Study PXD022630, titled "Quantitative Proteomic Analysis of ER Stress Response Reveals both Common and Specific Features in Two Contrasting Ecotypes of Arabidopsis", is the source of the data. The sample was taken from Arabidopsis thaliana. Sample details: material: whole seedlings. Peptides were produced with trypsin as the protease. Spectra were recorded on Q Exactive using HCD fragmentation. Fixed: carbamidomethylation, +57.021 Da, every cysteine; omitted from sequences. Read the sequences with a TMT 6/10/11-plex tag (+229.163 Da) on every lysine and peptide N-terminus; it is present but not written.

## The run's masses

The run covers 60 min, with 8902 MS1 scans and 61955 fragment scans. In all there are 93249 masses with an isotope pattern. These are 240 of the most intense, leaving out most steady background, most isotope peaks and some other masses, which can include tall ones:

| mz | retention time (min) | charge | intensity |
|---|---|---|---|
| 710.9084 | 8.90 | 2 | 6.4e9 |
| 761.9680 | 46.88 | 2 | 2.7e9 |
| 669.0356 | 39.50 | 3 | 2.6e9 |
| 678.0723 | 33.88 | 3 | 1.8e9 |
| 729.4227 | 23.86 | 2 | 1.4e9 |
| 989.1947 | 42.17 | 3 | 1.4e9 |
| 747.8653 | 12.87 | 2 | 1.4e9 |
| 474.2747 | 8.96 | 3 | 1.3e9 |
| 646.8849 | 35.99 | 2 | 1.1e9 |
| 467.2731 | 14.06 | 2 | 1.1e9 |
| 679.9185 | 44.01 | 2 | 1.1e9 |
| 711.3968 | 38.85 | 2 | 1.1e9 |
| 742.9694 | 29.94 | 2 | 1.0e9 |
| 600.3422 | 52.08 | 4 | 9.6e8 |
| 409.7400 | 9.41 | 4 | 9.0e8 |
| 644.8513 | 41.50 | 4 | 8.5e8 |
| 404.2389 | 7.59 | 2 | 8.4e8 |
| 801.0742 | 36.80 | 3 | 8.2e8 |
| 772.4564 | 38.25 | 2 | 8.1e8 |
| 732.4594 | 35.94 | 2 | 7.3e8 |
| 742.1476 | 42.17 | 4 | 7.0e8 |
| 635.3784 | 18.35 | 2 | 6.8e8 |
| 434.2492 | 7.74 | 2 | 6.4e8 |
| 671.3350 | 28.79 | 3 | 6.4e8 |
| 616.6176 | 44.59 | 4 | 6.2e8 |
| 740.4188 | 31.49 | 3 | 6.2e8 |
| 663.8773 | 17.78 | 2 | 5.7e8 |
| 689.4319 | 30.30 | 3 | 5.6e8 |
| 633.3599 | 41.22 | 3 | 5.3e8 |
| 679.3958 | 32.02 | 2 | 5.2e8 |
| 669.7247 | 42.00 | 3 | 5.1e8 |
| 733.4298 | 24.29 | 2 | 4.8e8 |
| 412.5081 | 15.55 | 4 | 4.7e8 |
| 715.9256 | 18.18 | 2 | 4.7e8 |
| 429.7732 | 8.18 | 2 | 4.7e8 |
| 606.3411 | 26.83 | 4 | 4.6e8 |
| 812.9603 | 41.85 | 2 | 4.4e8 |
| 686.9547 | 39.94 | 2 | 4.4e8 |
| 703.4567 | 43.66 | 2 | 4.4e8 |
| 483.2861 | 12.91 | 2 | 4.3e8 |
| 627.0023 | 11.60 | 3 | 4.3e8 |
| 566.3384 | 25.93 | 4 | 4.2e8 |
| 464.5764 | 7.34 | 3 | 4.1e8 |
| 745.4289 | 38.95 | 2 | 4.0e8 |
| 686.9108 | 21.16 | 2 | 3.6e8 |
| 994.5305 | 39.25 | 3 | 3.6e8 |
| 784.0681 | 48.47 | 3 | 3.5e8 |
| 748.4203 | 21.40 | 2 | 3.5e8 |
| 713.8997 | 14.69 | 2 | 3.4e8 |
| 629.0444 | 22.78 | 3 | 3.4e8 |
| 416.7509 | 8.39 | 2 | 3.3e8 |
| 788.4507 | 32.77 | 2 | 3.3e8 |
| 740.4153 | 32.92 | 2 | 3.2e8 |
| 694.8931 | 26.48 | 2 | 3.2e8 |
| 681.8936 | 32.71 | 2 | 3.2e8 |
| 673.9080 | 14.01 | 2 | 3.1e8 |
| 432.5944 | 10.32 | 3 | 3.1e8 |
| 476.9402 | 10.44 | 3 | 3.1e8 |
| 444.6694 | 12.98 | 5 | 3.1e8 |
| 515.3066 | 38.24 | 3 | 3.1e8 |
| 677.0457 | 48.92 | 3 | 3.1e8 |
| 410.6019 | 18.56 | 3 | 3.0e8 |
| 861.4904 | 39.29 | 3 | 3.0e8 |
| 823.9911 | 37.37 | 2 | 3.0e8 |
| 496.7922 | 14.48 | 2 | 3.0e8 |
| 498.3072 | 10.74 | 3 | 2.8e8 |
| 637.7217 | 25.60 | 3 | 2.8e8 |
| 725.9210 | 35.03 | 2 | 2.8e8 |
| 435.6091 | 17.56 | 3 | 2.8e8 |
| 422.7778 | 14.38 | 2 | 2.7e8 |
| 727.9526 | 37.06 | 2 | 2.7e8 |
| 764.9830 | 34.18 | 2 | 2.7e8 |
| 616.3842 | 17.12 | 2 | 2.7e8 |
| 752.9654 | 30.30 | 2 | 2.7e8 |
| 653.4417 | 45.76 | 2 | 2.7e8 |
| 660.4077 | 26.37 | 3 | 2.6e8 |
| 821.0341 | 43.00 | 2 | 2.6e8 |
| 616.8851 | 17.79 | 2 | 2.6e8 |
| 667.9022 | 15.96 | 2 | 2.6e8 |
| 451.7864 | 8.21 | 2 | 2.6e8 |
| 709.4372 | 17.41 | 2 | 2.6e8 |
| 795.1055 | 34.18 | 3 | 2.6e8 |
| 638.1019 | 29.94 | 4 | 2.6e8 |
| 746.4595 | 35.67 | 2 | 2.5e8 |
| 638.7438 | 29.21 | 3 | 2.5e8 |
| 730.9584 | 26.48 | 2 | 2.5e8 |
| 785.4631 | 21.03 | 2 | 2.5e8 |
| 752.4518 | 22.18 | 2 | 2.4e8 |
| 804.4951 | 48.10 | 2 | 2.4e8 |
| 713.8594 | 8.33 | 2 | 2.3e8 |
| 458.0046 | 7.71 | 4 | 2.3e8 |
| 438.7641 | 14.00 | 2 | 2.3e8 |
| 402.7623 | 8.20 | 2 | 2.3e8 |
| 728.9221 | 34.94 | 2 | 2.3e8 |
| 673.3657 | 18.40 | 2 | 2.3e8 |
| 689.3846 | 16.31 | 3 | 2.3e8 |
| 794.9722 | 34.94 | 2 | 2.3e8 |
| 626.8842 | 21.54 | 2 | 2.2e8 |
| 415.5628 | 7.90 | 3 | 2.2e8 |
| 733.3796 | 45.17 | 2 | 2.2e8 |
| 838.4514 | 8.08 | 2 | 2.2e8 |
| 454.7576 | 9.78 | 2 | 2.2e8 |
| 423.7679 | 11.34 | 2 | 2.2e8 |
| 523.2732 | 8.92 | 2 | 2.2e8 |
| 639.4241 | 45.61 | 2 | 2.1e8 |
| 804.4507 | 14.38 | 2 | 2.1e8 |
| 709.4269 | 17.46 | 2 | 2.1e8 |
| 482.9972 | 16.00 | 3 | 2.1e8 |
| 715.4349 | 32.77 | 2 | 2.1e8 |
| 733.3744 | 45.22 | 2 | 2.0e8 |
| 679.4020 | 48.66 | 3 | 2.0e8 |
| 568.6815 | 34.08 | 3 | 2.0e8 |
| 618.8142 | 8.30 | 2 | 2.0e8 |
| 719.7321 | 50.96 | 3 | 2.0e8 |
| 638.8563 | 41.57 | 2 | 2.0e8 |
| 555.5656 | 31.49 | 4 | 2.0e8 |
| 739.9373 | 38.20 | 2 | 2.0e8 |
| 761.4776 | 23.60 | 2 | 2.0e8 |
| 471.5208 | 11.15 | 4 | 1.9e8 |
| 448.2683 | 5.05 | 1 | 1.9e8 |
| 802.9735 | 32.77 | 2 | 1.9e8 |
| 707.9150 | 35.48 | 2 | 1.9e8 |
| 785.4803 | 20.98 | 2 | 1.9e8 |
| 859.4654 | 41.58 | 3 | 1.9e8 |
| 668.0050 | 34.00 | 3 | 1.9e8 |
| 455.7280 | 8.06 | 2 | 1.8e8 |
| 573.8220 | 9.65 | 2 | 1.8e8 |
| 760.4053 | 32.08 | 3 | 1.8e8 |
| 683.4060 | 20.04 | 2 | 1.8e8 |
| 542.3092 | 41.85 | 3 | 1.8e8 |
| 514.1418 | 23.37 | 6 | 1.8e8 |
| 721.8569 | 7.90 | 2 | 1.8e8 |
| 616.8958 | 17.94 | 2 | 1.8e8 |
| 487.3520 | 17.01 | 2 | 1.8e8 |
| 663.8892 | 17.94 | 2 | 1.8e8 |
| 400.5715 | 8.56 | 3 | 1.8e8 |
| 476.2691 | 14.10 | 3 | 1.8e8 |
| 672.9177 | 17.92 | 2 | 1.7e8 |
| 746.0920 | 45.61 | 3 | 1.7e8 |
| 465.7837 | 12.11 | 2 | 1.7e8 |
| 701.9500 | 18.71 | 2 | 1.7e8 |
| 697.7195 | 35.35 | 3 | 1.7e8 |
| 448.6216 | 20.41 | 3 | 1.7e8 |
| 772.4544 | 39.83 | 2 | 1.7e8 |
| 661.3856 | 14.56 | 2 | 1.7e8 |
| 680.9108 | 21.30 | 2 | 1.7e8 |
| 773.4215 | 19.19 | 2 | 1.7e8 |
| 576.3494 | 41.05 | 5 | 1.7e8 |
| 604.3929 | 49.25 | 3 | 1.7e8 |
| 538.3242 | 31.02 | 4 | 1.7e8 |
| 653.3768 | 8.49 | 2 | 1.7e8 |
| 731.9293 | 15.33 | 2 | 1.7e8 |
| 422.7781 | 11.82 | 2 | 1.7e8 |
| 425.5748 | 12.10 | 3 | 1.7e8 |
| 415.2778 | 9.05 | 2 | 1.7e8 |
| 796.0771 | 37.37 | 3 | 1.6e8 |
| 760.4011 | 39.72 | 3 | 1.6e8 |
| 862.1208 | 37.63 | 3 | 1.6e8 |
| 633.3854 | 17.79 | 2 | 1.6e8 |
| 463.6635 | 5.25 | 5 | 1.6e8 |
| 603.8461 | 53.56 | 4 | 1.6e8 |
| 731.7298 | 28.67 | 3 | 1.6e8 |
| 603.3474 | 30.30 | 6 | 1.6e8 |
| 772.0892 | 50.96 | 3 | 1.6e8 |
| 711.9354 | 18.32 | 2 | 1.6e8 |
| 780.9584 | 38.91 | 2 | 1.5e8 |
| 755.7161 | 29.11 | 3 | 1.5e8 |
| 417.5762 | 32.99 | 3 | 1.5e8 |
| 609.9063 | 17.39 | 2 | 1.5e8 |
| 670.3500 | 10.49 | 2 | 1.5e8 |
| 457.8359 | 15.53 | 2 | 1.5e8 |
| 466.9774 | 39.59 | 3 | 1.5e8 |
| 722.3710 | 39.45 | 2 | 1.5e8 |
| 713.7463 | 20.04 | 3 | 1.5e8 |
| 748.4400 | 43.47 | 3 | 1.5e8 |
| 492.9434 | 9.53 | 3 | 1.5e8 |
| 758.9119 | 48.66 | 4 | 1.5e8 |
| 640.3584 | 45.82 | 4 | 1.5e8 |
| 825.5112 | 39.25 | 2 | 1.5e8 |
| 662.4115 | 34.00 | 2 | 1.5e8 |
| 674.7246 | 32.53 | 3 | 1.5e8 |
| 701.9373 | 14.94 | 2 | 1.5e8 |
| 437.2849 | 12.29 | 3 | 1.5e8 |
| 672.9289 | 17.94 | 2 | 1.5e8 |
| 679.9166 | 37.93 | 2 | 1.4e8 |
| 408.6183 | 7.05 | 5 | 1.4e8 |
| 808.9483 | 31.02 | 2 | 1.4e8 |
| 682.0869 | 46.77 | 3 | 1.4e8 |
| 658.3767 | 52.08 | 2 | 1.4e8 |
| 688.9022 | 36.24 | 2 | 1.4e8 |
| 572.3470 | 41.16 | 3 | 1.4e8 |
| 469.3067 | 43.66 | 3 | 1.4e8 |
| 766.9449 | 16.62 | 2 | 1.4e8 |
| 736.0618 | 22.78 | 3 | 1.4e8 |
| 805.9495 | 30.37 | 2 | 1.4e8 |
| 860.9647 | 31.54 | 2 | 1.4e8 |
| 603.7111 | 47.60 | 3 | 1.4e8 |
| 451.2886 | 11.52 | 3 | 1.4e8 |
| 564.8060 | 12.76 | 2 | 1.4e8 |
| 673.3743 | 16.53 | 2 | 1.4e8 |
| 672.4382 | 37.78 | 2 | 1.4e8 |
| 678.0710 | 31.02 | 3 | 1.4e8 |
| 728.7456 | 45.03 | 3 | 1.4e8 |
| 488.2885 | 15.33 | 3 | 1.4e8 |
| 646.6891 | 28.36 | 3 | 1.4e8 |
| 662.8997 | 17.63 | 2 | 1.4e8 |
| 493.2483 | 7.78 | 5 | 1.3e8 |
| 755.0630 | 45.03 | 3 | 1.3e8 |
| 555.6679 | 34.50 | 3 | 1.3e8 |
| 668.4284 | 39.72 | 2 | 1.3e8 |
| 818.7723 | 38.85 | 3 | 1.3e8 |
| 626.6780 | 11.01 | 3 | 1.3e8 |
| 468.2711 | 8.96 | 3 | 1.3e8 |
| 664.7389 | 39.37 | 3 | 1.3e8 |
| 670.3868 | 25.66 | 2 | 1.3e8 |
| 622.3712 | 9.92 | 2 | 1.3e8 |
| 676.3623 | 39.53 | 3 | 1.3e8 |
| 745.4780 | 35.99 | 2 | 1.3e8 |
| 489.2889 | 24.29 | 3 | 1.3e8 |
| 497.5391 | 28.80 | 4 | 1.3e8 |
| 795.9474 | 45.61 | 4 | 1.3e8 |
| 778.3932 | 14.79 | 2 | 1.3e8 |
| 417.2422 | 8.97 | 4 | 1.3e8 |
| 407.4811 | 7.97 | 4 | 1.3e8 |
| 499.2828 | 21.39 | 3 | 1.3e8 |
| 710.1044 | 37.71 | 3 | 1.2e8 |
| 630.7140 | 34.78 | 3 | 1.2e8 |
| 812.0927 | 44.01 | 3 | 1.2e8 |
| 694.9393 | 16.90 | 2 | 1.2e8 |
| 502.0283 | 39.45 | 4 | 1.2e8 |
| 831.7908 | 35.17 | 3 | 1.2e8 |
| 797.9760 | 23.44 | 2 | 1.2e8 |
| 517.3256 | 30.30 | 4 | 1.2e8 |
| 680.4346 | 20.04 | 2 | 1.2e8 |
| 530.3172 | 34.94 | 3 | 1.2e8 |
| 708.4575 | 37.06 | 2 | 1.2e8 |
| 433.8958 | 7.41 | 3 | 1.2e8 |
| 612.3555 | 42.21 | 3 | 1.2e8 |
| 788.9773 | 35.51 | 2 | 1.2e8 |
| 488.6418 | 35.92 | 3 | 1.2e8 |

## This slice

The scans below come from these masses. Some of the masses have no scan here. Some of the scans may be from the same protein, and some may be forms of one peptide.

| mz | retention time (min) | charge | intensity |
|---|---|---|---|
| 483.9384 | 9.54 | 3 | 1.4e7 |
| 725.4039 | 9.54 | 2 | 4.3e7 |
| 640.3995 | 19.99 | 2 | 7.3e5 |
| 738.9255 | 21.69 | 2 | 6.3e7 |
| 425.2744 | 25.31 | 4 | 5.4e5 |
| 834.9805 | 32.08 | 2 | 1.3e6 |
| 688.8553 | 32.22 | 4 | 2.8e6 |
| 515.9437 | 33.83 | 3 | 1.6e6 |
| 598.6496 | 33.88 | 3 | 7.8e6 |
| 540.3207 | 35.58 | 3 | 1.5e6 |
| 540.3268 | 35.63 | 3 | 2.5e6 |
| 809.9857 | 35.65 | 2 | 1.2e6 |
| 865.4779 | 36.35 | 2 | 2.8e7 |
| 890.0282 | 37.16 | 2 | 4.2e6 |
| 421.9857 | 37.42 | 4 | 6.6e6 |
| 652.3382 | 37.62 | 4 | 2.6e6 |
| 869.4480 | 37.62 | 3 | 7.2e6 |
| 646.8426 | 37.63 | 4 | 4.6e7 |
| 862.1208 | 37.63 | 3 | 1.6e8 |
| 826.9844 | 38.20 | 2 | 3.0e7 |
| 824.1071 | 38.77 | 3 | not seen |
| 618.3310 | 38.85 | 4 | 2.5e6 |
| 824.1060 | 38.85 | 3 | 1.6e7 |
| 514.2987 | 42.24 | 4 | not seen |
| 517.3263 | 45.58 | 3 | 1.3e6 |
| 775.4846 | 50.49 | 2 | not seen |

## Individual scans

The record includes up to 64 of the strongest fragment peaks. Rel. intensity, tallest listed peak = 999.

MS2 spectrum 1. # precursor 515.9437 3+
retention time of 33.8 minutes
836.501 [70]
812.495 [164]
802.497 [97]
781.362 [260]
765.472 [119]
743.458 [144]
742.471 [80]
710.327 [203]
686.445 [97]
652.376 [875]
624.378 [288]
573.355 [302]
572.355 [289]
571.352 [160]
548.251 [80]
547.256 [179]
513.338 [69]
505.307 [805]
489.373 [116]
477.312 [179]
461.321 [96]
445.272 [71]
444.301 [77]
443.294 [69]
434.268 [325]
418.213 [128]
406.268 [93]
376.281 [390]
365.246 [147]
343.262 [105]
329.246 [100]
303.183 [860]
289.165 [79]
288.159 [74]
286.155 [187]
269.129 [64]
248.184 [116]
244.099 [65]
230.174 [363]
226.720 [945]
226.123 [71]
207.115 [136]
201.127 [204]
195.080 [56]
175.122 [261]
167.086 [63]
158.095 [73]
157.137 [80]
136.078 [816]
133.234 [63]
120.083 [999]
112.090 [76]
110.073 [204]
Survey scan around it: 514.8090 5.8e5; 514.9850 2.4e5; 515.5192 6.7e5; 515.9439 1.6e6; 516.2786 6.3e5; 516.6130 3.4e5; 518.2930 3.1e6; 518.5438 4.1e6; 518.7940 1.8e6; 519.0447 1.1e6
Peak annotations: y1 175.122, y2 303.183, y3 418.213, y4 547.256, y5 710.327, y6 781.362, b2 434.268, b3 505.307, b4 652.376, b5 765.472, b6 836.501, y1-NH3 158.095, y2-NH3 286.155, a2 406.268, a3 477.312, a4 624.378, internal DQ 244.099, Imm-R-NH3 112.090, Imm-F 120.083, Imm-Y 136.078, tag ion 230.174, y4 isotope 548.251
Proposed peptides:
* GFAFLAYEDQR (prob. 0.99)
From: Zinc finger CCCH domain-containing protein 42 (At3g47120, Q9SD61)

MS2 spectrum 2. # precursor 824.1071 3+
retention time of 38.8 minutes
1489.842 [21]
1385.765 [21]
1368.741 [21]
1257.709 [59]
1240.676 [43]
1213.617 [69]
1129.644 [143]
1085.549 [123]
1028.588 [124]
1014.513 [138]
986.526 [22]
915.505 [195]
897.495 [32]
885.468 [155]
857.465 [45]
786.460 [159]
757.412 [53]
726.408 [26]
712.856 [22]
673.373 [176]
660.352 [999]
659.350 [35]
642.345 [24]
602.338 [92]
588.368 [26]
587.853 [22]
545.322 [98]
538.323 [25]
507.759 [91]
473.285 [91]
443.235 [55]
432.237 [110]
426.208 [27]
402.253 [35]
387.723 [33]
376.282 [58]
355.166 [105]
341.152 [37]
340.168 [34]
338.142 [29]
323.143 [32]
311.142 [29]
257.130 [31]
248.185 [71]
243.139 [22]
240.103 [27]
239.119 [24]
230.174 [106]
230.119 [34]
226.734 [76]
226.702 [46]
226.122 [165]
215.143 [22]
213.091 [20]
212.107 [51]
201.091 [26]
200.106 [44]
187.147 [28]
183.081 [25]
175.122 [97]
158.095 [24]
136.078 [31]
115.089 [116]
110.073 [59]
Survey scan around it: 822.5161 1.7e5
Peak annotations: y1 175.122, y3 402.253, y4 473.285, y5 602.338, y6 673.373, y7 786.460, y8 915.505, y9 1028.588, y10 1129.644, y11 1257.709, y12 1385.765, y15 2+ 857.465, b2 432.237, b3 545.322, b4 660.352, b5 757.412, b6 885.468, b7 1014.513, b8 1085.549, b9 1213.617, y1-NH3 158.095, y8-H2O 897.495, y11-NH3 1240.676, y12-NH3 1368.741, b4-H2O 642.345, a7 986.526, internal EA-H2O 183.081, internal TL-CO 187.147, internal AQ 200.106, internal EA 201.091, internal QT-H2O 212.107, internal DP 213.091, internal TL 215.143, internal PQ 226.122, internal QT 230.119, internal LE 243.139, internal QQ 257.130, internal DPQ 341.152, internal PQE 355.166, internal PQEA 426.208, tag ion 230.174
Proposed peptides:
* SDIDPQEAQQTLEIAEANLR (prob. 0.99)
From: ATP synthase epsilon chain, chloroplastic (atpE, P09468)

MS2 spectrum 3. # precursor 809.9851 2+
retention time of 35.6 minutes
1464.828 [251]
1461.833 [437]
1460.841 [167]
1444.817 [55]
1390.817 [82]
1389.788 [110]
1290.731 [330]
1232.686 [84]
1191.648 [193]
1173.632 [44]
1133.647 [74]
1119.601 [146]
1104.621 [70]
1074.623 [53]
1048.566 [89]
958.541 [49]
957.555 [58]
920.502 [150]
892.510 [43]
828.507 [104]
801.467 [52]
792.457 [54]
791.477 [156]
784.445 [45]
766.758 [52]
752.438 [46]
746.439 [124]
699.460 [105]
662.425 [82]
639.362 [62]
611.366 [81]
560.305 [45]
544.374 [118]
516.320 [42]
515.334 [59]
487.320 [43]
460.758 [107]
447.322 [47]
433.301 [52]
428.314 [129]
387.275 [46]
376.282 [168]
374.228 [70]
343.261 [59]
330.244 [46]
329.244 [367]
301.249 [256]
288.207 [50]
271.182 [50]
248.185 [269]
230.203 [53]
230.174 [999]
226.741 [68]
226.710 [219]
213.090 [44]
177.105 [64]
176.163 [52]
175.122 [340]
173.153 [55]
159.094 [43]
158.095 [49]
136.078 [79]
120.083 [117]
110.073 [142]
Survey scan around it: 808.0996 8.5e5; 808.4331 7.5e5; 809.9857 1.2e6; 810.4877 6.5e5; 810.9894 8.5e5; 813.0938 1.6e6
Peak annotations: y1 175.122, y2 288.207, y3 387.275, y6 699.460, y7 828.507, y8 957.555, y9 1104.621, y10 1191.648, y11 1290.731, b1 329.244, b2 428.314, b3 515.334, b4 662.425, b5 791.477, b6 920.502, b7 1048.566, b8 1119.601, b9 1232.686, b11 1444.817, y1-NH3 158.095, y2-NH3 271.182, y10-H2O 1173.632, a1 301.249, a6 892.510, parent-NH3 2+ 801.467, Imm-F 120.083, tag ion 230.174, b1 isotope 330.244
Proposed peptides:
* VVSFEEQALVIR (prob. 0.99)
From: COP9 signalosome complex subunit 4 (CSN4, Q8L5U0)

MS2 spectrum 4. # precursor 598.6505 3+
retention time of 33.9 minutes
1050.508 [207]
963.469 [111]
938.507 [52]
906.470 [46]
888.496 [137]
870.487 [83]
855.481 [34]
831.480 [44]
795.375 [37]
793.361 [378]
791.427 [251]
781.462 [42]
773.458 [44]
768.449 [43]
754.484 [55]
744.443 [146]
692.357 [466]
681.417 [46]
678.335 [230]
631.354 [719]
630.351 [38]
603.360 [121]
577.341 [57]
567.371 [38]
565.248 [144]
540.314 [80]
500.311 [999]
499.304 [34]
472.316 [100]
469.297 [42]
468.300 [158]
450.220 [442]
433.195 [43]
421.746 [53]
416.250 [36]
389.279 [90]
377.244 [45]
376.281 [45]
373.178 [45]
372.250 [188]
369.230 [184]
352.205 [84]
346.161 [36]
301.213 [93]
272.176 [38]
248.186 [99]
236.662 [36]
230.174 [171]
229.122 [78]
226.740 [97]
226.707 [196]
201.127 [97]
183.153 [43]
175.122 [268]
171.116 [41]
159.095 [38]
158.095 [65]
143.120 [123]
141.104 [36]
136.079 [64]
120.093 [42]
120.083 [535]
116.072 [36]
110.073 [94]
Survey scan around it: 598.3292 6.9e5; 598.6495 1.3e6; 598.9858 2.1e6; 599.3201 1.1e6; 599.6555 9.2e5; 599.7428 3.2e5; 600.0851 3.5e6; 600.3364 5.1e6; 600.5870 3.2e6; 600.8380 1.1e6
Peak annotations: y1 175.122, y4 450.220, y5 565.248, y6 678.335, y7 793.361, y9 963.469, y10 1050.508, b1 301.213, b2 372.250, b3 500.311, b4 631.354, b5 744.443, b6 831.480, b7 888.496, y1-NH3 158.095, y3-NH3 346.161, y4-NH3 433.195, b7-H2O 870.487, a3 472.316, a4 603.360, internal GI-CO 143.120, internal GI 171.116, internal LS 201.127, internal ID 229.122, internal SGID 373.178, tag ion 230.174
Proposed peptides:
* AAQMLSGIDLDSGMR (prob. 0.99)
From: COP9 signalosome complex subunit 4 (CSN4, Q8L5U0)

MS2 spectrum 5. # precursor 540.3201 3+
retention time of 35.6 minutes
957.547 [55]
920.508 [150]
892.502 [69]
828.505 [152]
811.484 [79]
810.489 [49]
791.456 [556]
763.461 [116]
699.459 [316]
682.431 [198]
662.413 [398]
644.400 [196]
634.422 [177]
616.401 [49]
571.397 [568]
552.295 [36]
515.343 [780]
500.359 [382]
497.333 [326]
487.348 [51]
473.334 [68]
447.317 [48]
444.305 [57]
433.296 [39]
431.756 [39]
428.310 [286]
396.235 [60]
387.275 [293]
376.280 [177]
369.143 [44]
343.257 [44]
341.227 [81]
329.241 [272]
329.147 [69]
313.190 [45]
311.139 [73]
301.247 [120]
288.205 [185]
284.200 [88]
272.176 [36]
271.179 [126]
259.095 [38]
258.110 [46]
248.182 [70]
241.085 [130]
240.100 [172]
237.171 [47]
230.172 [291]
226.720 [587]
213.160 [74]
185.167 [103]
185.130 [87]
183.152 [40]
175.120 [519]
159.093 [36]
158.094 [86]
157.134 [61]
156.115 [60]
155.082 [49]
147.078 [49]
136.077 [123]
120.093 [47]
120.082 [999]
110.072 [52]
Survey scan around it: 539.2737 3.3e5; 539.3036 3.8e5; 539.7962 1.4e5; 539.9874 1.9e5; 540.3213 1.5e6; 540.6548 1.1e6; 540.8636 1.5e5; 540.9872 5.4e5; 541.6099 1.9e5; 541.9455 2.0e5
Same neutral mass as scan 3, in a different charge state and at about the same time. Recurring here: scan 3's b4, b6, y1, y2, y3, y6, y7 and y8.
Peak annotations: y1 175.120, y2 288.205, y3 387.275, y4 500.359, y5 571.397, y6 699.459, y7 828.505, y8 957.547, b1 329.241, b2 428.310, b3 515.343, b4 662.413, b5 791.456, b6 920.508, y1-NH3 158.094, y2-NH3 271.179, y6-NH3 682.431, y7-H2O 810.489, b3-H2O 497.333, b4-H2O 644.400, a1 301.247, a3 487.348, a4 634.422, a5 763.461, a6 892.502, internal AL-CO 157.134, internal AL 185.130, internal LV-CO 185.167, internal LV 213.160, internal EQ-H2O 240.100, internal EE-H2O 241.085, internal EQ 258.110, internal EE 259.095, internal ALV 284.200, internal EQA-H2O 311.139, internal QAL 313.190, internal EQA 329.147, Imm-F 120.082, tag ion 230.172
Proposed peptides:
* VVSFEEQALVIR (prob. 0.99)
From: COP9 signalosome complex subunit 4 (CSN4, Q8L5U0)

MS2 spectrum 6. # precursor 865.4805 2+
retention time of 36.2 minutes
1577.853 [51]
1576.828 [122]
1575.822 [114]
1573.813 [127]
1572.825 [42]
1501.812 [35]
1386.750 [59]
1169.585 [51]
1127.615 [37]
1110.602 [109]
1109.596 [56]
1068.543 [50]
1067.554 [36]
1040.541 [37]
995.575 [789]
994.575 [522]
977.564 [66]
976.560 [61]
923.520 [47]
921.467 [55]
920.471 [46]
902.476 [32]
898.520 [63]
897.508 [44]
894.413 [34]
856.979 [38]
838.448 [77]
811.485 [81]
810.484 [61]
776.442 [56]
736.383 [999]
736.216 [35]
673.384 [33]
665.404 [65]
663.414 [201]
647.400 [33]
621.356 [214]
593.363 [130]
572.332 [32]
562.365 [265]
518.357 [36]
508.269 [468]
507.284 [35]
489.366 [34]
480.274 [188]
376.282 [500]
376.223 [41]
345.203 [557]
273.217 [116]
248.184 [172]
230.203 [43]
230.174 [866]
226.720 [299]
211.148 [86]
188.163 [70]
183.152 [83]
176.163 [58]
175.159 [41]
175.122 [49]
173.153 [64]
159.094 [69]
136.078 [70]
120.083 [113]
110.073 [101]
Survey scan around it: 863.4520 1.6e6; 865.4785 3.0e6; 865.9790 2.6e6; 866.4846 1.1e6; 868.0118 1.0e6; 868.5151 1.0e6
Peak annotations: y1 376.282, y2 562.365, y3 663.414, y4 810.484, y6 994.575, y7 1109.596, b1 345.203, b2 508.269, b3 621.356, b4 736.383, b6 920.471, y6-H2O 976.560, a2 480.274, a3 593.363, Imm-F 120.083, Imm-Y 136.078, Imm-W 159.094, tag ion 230.174, y6-H2O isotope 977.564
Proposed peptides:
* DYIDPSFTWK (prob. 0.99)
From: Bifunctional dTDP-4-dehydrorhamnose 3,5-epimerase/dTDP-4-dehydrorhamnose reductase (NRS/ER, Q9LQ04)

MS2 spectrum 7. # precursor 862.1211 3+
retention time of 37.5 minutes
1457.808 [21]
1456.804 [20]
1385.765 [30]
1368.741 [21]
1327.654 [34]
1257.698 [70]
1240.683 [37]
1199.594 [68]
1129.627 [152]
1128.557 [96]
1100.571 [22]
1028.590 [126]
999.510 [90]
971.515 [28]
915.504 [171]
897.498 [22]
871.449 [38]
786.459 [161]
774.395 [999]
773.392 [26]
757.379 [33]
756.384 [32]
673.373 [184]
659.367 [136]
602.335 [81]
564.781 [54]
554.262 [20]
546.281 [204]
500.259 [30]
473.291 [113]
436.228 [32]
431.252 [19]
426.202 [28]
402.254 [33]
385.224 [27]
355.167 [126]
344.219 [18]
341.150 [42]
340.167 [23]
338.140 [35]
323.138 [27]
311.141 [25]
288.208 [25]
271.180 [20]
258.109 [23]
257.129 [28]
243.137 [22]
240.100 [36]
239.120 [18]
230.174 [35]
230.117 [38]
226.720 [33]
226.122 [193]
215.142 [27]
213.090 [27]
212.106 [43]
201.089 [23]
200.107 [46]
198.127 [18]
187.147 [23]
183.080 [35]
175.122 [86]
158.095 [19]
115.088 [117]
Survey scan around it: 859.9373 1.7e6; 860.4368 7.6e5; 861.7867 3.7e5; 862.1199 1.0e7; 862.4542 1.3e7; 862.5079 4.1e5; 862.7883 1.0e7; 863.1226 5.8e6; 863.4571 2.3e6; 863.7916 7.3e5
Compared with scan 2, this peptide measures about 114.04 Da heavier. Shared peaks include scan 2's y4, y5, y6, y7, y8, y9, y11 and y12. Moved by the same mass: scan 2's b2 to 546.281 (b3 here), b3 to 659.367 (b4 here), b4 to 774.395 (b5 here), b5 to 871.449 (b6 here), b6 to 999.510 (b7 here).
Peak annotations: y1 175.122, y2 288.208, y3 402.254, y4 473.291, y5 602.335, y6 673.373, y7 786.459, y8 915.504, y9 1028.590, y11 1257.698, y12 1385.765, y13 1456.804, b1 344.219, b2 431.252, b3 546.281, b4 659.367, b5 774.395, b6 871.449, b7 999.510, b8 1128.557, b9 1199.594, b10 1327.654, y1-NH3 158.095, y2-NH3 271.180, y3-NH3 385.224, y8-H2O 897.498, y11-NH3 1240.683, y12-NH3 1368.741, b5-H2O 756.384, a7 971.515, a8 1100.571, internal EA-H2O 183.080, internal TL-CO 187.147, internal PQ-CO 198.127, internal AQ 200.107, internal EA 201.089, internal QT-H2O 212.106, internal DP 213.090, internal TL 215.142, internal PQ 226.122, internal QT 230.117, internal QE-H2O 240.100, internal LE 243.137, internal QQ 257.129, internal QE 258.109, internal DPQ 341.150, internal PQE 355.167, internal PQEA 426.202, internal PQEAQ 554.262, tag ion 230.174, y13 isotope 1457.808
Proposed peptides:
* NSDIDPQEAQQTLEIAEANLR (prob. 0.99)
From: ATP synthase epsilon chain, chloroplastic (atpE, P09468)

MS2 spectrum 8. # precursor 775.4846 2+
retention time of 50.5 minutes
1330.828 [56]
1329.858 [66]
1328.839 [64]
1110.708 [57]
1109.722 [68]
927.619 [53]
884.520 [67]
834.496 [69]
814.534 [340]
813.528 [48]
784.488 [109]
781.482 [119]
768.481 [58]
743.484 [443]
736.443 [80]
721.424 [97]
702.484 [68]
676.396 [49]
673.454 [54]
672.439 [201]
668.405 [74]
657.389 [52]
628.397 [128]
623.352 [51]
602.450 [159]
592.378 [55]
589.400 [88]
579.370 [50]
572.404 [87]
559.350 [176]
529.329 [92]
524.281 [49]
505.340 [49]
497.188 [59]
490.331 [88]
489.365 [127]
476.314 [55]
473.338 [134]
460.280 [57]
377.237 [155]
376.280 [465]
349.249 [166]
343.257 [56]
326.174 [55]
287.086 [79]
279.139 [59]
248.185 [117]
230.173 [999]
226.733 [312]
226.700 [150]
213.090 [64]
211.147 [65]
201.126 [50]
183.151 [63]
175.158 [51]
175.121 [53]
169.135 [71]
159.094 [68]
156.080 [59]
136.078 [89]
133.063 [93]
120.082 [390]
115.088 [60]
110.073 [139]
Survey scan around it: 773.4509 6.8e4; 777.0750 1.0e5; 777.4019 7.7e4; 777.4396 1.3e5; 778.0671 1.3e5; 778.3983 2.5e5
Peak annotations: y1 376.280, y2 489.365, y3 602.450, y5 814.534, y6 927.619, b1 377.237, b2 524.281, b3 623.352, b4 736.443, y7-NH3 2+ 505.340, y8-CH4SO 1109.722, b2-CH4SO 460.280, b3-CH4SO 559.350, b4-CH4SO 672.439, b6-CH4SO 884.520, a1 349.249, parent-CH4SO 2+ 743.484, internal IPD 326.174, Imm-F 120.082, tag ion 230.173, b4-CH4SO isotope 673.454, y8-CH4SO isotope 1110.708
Proposed peptides:
* FM(ox)VIPDILK (prob. 0.99)
From: Small nuclear ribonucleoprotein SmD3b (SMD3B, Q9LM92)

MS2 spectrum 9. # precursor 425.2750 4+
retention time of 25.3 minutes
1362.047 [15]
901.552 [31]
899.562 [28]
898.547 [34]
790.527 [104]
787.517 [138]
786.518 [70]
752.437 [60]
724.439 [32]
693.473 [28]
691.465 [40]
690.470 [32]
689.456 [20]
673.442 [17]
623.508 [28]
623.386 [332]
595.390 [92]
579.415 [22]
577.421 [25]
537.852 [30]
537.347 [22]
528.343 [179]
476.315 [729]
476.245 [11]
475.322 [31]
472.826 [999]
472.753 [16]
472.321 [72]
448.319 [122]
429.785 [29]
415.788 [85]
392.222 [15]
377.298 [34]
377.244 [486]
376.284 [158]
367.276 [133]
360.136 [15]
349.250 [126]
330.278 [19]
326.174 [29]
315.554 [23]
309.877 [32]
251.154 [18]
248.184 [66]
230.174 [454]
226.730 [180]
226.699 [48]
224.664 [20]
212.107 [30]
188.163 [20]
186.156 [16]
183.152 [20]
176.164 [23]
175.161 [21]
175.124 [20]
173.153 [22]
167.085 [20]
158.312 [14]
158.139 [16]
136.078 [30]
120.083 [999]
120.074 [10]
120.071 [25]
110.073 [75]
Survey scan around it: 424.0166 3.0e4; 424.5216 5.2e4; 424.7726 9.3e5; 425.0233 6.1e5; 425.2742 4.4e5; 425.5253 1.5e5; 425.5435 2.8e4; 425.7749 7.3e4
Peak annotations: y1 376.284, y2 2+ 367.276, y4 2+ 472.826, y4 3+ 315.554, y5 2+ 537.347, b1 377.244, b2 476.315, b3 623.386, b4 752.437, y3-NH3 2+ 415.788, y5-H2O 2+ 528.343, a1 349.250, a2 448.319, a3 595.390, a4 724.439, internal PN 212.107, internal NK 472.321, Imm-F 120.083, tag ion 230.174, y5 2+ isotope 537.852
Proposed peptides:
* FVFEPNKK as its M+2 isotope (prob. 0.99)
From: Bifunctional dTDP-4-dehydrorhamnose 3,5-epimerase/dTDP-4-dehydrorhamnose reductase (NRS/ER, Q9LQ04)

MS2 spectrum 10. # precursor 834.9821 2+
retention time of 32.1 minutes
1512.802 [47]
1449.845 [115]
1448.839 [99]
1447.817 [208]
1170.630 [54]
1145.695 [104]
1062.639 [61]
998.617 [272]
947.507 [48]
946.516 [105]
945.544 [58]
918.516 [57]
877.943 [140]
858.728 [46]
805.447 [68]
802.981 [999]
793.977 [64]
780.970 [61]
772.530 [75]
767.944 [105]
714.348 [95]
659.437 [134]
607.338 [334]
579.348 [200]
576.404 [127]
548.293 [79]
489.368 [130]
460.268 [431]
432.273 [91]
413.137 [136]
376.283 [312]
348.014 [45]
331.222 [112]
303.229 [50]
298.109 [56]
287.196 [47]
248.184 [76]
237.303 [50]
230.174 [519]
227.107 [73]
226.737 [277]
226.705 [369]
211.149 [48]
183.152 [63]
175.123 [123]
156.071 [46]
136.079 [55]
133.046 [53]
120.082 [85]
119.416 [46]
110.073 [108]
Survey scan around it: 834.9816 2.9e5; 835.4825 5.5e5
Peak annotations: y1 376.283, y2 489.368, y3 576.404, y7 1062.639, b1 331.222, b2 460.268, b3 607.338, b6 946.516, y4-CH4SO 659.437, y5-CH4SO 772.530, y7-CH4SO 998.617, y8-CH4SO 1145.695, a1 303.229, a2 432.273, a3 579.348, a6 918.516, parent-CH4SO 2+ 802.981, Imm-F 120.082, tag ion 230.174, b6 isotope 947.507
Proposed peptides:
* TEFPELM(ox)SIK (prob. 0.99)
From: Bifunctional dTDP-4-dehydrorhamnose 3,5-epimerase/dTDP-4-dehydrorhamnose reductase (NRS/ER, Q9LQ04)

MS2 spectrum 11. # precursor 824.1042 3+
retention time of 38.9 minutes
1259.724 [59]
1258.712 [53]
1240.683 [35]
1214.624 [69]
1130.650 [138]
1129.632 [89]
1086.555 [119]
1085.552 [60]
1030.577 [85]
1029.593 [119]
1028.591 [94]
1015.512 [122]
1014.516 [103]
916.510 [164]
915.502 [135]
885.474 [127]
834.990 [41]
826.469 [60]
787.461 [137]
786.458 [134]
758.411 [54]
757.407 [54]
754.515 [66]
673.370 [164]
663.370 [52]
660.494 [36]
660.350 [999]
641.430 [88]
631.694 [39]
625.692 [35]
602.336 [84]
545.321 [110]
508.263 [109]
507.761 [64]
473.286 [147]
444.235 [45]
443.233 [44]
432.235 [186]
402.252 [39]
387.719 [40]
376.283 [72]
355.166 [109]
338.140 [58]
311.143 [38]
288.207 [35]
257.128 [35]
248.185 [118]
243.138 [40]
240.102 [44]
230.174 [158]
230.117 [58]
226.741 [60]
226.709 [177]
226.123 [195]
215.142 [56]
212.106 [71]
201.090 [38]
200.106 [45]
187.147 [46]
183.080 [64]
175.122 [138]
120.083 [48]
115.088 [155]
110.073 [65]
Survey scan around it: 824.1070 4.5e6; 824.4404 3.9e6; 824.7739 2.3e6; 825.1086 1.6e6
Same precursor as scan 2 and at about the same time. Shared peaks include that scan's y3, y4, y5, y6, y7, y8, y9 and y10.
Peak annotations: y1 175.122, y2 288.207, y3 402.252, y4 473.286, y5 602.336, y6 673.370, y7 786.458, y8 915.502, y9 1028.591, y10 1129.632, b2 432.235, b3 545.321, b4 660.350, b5 757.407, b6 885.474, b7 1014.516, b8 1085.552, y11-NH3 1240.683, internal EA-H2O 183.080, internal TL-CO 187.147, internal AQ 200.106, internal EA 201.090, internal QT-H2O 212.106, internal TL 215.142, internal PQ 226.123, internal QT 230.117, internal LE 243.138, internal QQ 257.128, internal PQE 355.166, tag ion 230.174, y7 isotope 787.461, b7 isotope 1015.512, y9 isotope 1029.593
Proposed peptides:
* SDIDPQEAQQTLEIAEANLR (prob. 0.99)
From: ATP synthase epsilon chain, chloroplastic (atpE, P09468)

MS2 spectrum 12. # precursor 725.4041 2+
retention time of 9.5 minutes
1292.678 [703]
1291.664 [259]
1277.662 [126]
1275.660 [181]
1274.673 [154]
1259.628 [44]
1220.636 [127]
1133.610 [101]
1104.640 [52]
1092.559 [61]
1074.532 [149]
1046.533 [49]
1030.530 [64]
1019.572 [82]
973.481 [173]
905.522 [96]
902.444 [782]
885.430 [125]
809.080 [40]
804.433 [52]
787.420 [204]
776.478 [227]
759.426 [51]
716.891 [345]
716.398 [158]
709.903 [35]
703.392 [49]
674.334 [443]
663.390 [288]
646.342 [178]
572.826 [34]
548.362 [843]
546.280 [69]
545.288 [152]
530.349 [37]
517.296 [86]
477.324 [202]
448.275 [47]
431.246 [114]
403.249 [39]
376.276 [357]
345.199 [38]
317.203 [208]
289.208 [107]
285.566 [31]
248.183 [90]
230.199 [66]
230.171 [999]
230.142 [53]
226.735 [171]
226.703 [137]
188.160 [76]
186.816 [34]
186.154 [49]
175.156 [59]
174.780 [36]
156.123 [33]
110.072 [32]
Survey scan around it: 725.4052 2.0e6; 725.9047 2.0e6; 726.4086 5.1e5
Peak annotations: y1 376.276, y2 477.324, y3 548.362, y4 663.390, y5 776.478, y6 905.522, y7 1019.572, y8 1133.610, b1 317.203, b2 431.246, b3 545.288, b4 674.334, b5 787.420, b6 902.444, b7 973.481, b8 1074.532, y3-H2O 530.349, b6-NH3 885.430, a1 289.208, a2 403.249, a3 517.296, a4 646.342, a5 759.426, a8 1046.533, parent-H2O 2+ 716.398, parent-NH3 2+ 716.891, tag ion 230.171
Proposed peptides:
* SNNELDATK (prob. 0.90)
From: Bifunctional dTDP-4-dehydrorhamnose 3,5-epimerase/dTDP-4-dehydrorhamnose reductase (NRS/ER, Q9LQ04)

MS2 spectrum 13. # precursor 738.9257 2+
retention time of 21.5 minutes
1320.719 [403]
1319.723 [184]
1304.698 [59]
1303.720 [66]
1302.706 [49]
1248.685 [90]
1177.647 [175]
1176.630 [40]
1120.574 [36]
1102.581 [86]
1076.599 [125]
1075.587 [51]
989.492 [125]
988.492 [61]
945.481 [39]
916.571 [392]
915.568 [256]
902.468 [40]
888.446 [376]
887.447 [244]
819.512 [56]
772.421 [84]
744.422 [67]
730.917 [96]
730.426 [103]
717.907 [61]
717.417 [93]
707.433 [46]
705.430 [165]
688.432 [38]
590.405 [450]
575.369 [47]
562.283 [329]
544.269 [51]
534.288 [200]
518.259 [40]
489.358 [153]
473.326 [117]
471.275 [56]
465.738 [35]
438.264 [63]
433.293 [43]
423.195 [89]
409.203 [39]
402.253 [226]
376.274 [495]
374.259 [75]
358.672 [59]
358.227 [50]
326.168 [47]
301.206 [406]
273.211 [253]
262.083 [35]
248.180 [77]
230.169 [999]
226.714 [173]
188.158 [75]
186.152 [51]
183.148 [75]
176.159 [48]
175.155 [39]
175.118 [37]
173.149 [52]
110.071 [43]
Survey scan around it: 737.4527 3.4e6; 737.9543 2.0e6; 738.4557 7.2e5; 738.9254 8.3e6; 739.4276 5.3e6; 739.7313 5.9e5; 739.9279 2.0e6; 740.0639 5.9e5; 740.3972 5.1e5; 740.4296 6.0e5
Peak annotations: y1 376.274, y3 575.369, b3 562.283, b3-H2O 544.269, a3 534.288, tag ion 230.169
Proposed peptides:
* CATPGSVAQK (prob. 0.45)
* ACTPGSVAQK (prob. 0.15)
These differ by one swap of neighbours.
From: Uncharacterized protein (At1g24160, A0A654EEG3), if the peptide is right

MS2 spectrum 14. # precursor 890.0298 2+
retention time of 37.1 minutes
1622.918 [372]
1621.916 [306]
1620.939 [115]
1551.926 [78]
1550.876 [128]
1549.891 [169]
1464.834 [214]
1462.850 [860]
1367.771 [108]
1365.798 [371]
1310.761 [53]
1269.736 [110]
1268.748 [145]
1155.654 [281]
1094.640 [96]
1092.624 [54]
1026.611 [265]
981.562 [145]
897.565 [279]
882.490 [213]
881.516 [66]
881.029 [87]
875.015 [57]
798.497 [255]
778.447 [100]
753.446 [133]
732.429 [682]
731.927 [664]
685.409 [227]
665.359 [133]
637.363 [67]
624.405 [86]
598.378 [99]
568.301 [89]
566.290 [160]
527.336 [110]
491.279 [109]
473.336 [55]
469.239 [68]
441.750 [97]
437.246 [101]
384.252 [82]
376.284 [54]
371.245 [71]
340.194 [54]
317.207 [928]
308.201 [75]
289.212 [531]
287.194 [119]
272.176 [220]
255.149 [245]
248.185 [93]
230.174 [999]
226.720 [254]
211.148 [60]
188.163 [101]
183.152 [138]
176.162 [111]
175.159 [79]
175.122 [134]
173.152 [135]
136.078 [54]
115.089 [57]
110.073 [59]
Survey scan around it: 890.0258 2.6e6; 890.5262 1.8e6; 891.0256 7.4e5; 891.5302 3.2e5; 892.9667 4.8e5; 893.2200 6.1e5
Peak annotations: y1 175.122, y2 272.176, y3 371.245, y5 527.336, y6 598.378, y7 685.409, y8 798.497, y9 897.565, y10 1026.611, y11 1155.654, y12 1268.748, y13 1365.798, y14 1462.850, y14 2+ 731.927, b1 317.207, b4 624.405, b5 753.446, b6 882.490, b7 981.562, b8 1094.640, y2-NH3 255.149, a1 289.212, parent-H2O 2+ 881.029, parent-NH3 2+ 881.516, internal PI-CO 183.152, internal PI 211.148, internal PPI 308.201, internal PIE 340.194, internal PPIE 437.246, internal PIEE 469.239, internal PPIEE 566.290, internal PIEEV 568.301, internal PPIEEV 665.359, tag ion 230.174, y14 2+ isotope 732.429, y12 isotope 1269.736
Proposed peptides:
* SPPIEEVISAGVVPR (prob. 0.99)
From: Importin subunit alpha-1 (IMPA1, Q96321)

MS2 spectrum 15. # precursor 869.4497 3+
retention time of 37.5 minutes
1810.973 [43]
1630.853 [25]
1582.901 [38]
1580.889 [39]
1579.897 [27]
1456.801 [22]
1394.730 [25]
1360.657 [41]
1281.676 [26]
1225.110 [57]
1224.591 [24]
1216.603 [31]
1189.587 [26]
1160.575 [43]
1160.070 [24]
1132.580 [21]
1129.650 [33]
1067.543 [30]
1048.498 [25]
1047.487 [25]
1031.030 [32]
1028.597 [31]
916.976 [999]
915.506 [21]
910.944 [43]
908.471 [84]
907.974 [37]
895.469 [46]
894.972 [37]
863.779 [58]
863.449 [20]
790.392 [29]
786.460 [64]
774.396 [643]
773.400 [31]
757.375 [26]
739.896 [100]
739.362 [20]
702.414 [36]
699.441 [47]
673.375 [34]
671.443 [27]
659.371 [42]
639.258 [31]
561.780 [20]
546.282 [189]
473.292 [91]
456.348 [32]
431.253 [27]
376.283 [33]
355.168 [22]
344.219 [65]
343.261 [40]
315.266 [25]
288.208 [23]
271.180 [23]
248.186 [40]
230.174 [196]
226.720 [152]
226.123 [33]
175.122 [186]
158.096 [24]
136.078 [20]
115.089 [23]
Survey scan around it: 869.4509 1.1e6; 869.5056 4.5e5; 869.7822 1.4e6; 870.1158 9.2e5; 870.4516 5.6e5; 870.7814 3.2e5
Against scan 7, the neutral mass is about 21.99 Da heavier. The peaks in common include that scan's y1, y2, y4, y6, y7, y8, y9 and y13.
Peak annotations: y1 175.122, y2 288.208, y4 473.292, y6 673.375, y7 786.460, y8 915.506, y9 1028.597, y10 1129.650, y13 1456.801, y16 2+ 916.976, y18 2+ 1031.030, b1 344.219, b2 431.253, b3 546.282, b4 659.371, b5 774.396, y1-NH3 158.096, y2-NH3 271.180, y16-H2O 2+ 907.974, b5-NH3 757.375, parent-H2O 3+ 863.449, parent-NH3 3+ 863.779, internal PQ 226.123, tag ion 230.174
Proposed peptides:
* NSDIDPQEAQQTLEIAEANLR + a sodium ion in place of a proton (+21.982 Da) (site open) (prob. 0.90)
From: ATP synthase epsilon chain, chloroplastic (atpE, P09468)

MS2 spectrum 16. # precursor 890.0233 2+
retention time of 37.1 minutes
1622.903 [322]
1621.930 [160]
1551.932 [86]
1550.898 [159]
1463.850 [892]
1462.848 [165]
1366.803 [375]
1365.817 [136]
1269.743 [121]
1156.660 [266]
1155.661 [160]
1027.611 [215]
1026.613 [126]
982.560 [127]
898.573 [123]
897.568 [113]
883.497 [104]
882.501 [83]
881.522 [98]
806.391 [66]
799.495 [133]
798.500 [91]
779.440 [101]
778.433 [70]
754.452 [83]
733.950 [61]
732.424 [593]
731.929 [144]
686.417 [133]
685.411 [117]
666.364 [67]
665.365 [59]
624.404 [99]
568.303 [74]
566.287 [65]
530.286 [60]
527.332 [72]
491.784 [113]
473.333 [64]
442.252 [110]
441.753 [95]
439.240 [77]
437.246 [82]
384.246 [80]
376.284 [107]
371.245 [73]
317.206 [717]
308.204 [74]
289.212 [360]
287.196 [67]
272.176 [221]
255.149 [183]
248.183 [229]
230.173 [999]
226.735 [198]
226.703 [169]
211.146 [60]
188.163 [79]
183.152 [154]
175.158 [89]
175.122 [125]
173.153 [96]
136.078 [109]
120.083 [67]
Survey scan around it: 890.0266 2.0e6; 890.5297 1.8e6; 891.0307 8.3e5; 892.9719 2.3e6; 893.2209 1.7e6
Same precursor as scan 14 and at about the same time. Shared peaks include that scan's y5, y7, y8, y9, y10, y11, y14 and y14 2+.
Peak annotations: y1 175.122, y2 272.176, y3 371.245, y5 527.332, y7 685.411, y8 798.500, y9 897.568, y10 1026.613, y11 1155.661, y14 1462.848, y14 2+ 731.929, b1 317.206, b4 624.404, b6 882.501, y2-NH3 255.149, a1 289.212, parent-NH3 2+ 881.522, internal PPI 308.204, internal PPIE 437.246, internal PPIEE 566.287, internal PIEEV 568.303, internal PPIEEV 665.365, tag ion 230.173, y9 isotope 898.573
Proposed peptides:
* SPPIEEVISAGVVPR (prob. 0.99)
From: Importin subunit alpha-1 (IMPA1, Q96321)

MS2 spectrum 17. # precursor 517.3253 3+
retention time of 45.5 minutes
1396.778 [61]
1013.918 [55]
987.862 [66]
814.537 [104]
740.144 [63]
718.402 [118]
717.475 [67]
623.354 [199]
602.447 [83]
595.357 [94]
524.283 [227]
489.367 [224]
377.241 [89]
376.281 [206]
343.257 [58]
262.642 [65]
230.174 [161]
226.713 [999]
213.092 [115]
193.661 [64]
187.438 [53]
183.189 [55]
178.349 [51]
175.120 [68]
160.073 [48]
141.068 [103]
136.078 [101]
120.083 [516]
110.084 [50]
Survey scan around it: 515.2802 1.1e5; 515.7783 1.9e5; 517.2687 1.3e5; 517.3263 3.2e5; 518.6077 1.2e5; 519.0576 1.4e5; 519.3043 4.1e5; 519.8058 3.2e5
Same neutral mass as scan 8, in a different charge state, but 5 min earlier. The peaks in common include that scan's b1, b2, b3, y1, y2, y3 and y5.
Peak annotations: y1 376.281, y2 489.367, y3 602.447, y4 717.475, y5 814.537, b1 377.241, b2 524.283, b3 623.354, a3 595.357, internal PD 213.092, Imm-F 120.083, tag ion 230.174
Proposed peptides:
* FM(ox)VIPDILK (prob. 0.99)
From: Small nuclear ribonucleoprotein SmD3b (SMD3B, Q9LM92)

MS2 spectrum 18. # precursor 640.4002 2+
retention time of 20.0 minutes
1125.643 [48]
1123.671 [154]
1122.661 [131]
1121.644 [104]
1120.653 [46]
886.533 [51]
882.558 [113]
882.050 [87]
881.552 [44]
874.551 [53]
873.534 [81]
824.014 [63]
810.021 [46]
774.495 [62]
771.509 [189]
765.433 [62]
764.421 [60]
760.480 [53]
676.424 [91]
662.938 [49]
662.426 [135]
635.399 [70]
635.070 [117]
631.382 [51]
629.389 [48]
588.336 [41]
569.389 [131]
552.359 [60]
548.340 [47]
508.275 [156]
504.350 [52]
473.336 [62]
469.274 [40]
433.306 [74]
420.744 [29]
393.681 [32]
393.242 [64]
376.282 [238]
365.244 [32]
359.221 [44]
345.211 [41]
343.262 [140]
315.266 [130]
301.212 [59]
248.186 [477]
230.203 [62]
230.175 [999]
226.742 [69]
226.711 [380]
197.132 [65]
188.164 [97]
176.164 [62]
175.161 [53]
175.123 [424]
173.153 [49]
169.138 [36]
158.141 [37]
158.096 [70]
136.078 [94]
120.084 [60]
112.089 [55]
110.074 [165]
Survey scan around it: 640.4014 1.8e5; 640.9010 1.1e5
Peak annotations: nothing assigned
Proposed peptides: unassigned

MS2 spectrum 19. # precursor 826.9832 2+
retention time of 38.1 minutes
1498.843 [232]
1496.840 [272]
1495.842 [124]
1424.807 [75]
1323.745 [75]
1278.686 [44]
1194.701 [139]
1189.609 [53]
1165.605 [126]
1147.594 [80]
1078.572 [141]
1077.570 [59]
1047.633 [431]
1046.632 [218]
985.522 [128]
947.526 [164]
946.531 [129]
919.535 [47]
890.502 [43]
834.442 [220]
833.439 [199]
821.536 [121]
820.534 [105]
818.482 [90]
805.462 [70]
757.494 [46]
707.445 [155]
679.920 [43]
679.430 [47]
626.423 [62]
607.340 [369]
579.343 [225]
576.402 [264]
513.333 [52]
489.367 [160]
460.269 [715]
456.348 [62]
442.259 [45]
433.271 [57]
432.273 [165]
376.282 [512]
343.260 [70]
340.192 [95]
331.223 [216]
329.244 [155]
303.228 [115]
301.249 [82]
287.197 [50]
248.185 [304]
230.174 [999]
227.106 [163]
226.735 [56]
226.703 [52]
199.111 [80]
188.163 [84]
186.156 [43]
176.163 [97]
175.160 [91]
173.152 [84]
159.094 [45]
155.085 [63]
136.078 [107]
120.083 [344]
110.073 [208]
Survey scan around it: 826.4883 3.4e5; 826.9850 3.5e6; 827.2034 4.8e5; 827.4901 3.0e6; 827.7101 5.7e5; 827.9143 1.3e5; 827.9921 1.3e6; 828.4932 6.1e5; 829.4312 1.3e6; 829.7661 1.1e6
Compared with scan 10, the neutral mass is about 16.00 Da lighter. Recurring here: scan 10's b1, b2, b3, b6, y1, y2 and y3. Shifted by that mass: scan 10's y7 to 1046.632.
Peak annotations: y1 376.282, y2 489.367, y3 576.402, y4 707.445, y5 820.534, y7 1046.632, b1 331.223, b2 460.269, b3 607.340, b5 833.439, b6 946.531, b7 1077.570, b2-H2O 442.259, a1 303.228, a2 432.273, a3 579.343, internal PE-CO 199.111, internal PE 227.106, internal PEL 340.192, Imm-F 120.083, tag ion 230.174, a2 isotope 433.271
Proposed peptides:
* TEFPELMSIK (prob. 0.99)
From: Bifunctional dTDP-4-dehydrorhamnose 3,5-epimerase/dTDP-4-dehydrorhamnose reductase (NRS/ER, Q9LQ04)

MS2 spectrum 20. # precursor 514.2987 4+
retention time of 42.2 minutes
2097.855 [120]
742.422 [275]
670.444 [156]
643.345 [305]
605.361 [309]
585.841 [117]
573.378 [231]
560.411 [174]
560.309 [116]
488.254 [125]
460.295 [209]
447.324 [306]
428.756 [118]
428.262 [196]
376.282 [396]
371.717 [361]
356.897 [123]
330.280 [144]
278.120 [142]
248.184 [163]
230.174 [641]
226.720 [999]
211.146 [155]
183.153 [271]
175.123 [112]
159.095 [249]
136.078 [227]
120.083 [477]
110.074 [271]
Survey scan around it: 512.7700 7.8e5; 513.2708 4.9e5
Peak annotations: y1 175.123, y4 460.295, y5 573.378, y6 670.444, b3 605.361, b4 742.422, b4 2+ 371.717, b5 2+ 428.262, b8 2+ 585.841, b9 2+ 643.345, internal PL-CO 183.153, internal PL 211.146, Imm-H 110.074, Imm-F 120.083, tag ion 230.174, b5 2+ isotope 428.756
Proposed peptides:
* FIDHILSDDVPLVVSR (prob. 0.99)
From: COP9 signalosome complex subunit 4 (CSN4, Q8L5U0)

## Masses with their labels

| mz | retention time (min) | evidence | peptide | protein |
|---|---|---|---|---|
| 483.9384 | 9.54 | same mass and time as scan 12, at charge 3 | SNNELDATK | NRS/ER |
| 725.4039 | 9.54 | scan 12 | SNNELDATK | NRS/ER |
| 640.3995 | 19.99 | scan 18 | unassigned | - |
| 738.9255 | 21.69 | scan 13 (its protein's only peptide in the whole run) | CATPGSVAQK (only a guess) | Uncharacterized protein (A0A654EEG3), if the peptide is right (rests on one peptide) |
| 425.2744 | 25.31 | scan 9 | FVFEPNKK as its M+2 isotope | NRS/ER |
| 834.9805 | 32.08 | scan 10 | TEFPELM(ox)SIK | NRS/ER |
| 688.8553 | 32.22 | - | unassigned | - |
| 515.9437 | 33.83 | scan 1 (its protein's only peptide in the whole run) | GFAFLAYEDQR | At3g47120 (rests on one peptide) |
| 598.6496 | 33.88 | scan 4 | AAQMLSGIDLDSGMR | CSN4 |
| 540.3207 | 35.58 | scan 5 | VVSFEEQALVIR | CSN4 |
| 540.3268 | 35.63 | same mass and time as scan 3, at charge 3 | VVSFEEQALVIR | CSN4 |
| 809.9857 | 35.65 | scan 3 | VVSFEEQALVIR | CSN4 |
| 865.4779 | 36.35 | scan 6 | DYIDPSFTWK | NRS/ER |
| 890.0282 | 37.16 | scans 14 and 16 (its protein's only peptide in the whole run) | SPPIEEVISAGVVPR | IMPA1 (rests on one peptide) |
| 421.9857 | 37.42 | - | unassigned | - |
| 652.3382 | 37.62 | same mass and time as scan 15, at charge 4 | NSDIDPQEAQQTLEIAEANLR with a sodium ion in place of a proton (+21.982 Da) (unlocalised) | atpE |
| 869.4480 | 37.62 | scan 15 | NSDIDPQEAQQTLEIAEANLR + a sodium ion in place of a proton (+21.982 Da) (site open) | atpE |
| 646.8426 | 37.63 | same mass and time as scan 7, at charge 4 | NSDIDPQEAQQTLEIAEANLR | atpE |
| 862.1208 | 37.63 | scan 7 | NSDIDPQEAQQTLEIAEANLR | atpE |
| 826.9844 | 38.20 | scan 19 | TEFPELMSIK | NRS/ER |
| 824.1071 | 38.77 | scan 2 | SDIDPQEAQQTLEIAEANLR | atpE |
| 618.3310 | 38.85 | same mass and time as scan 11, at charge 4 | SDIDPQEAQQTLEIAEANLR | atpE |
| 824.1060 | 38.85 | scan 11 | SDIDPQEAQQTLEIAEANLR | atpE |
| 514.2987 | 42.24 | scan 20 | FIDHILSDDVPLVVSR | CSN4 |
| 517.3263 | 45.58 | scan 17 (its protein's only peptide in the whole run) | FM(ox)VIPDILK | SMD3B (rests on one peptide) |
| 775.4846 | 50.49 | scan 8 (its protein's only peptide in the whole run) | FM(ox)VIPDILK | SMD3B (rests on one peptide) |

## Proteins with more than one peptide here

- Scans 2, 7, 11 and 15: 2 peptides of ATP synthase epsilon chain, chloroplastic (atpE, P09468). These scans cover residues 84-104 of its 132 residues.
- Scans 3, 4, 5 and 20: 3 peptides of COP9 signalosome complex subunit 4 (CSN4, Q8L5U0). These scans cover residues 40-55, 88-99 and 115-129 of its 397 residues.
- Scans 6, 9, 10, 12 and 19: 4 peptides of Bifunctional dTDP-4-dehydrorhamnose 3,5-epimerase/dTDP-4-dehydrorhamnose reductase (NRS/ER, Q9LQ04). These scans cover residues 238-247, 263-271, 274-283 and 289-296 of its 301 residues.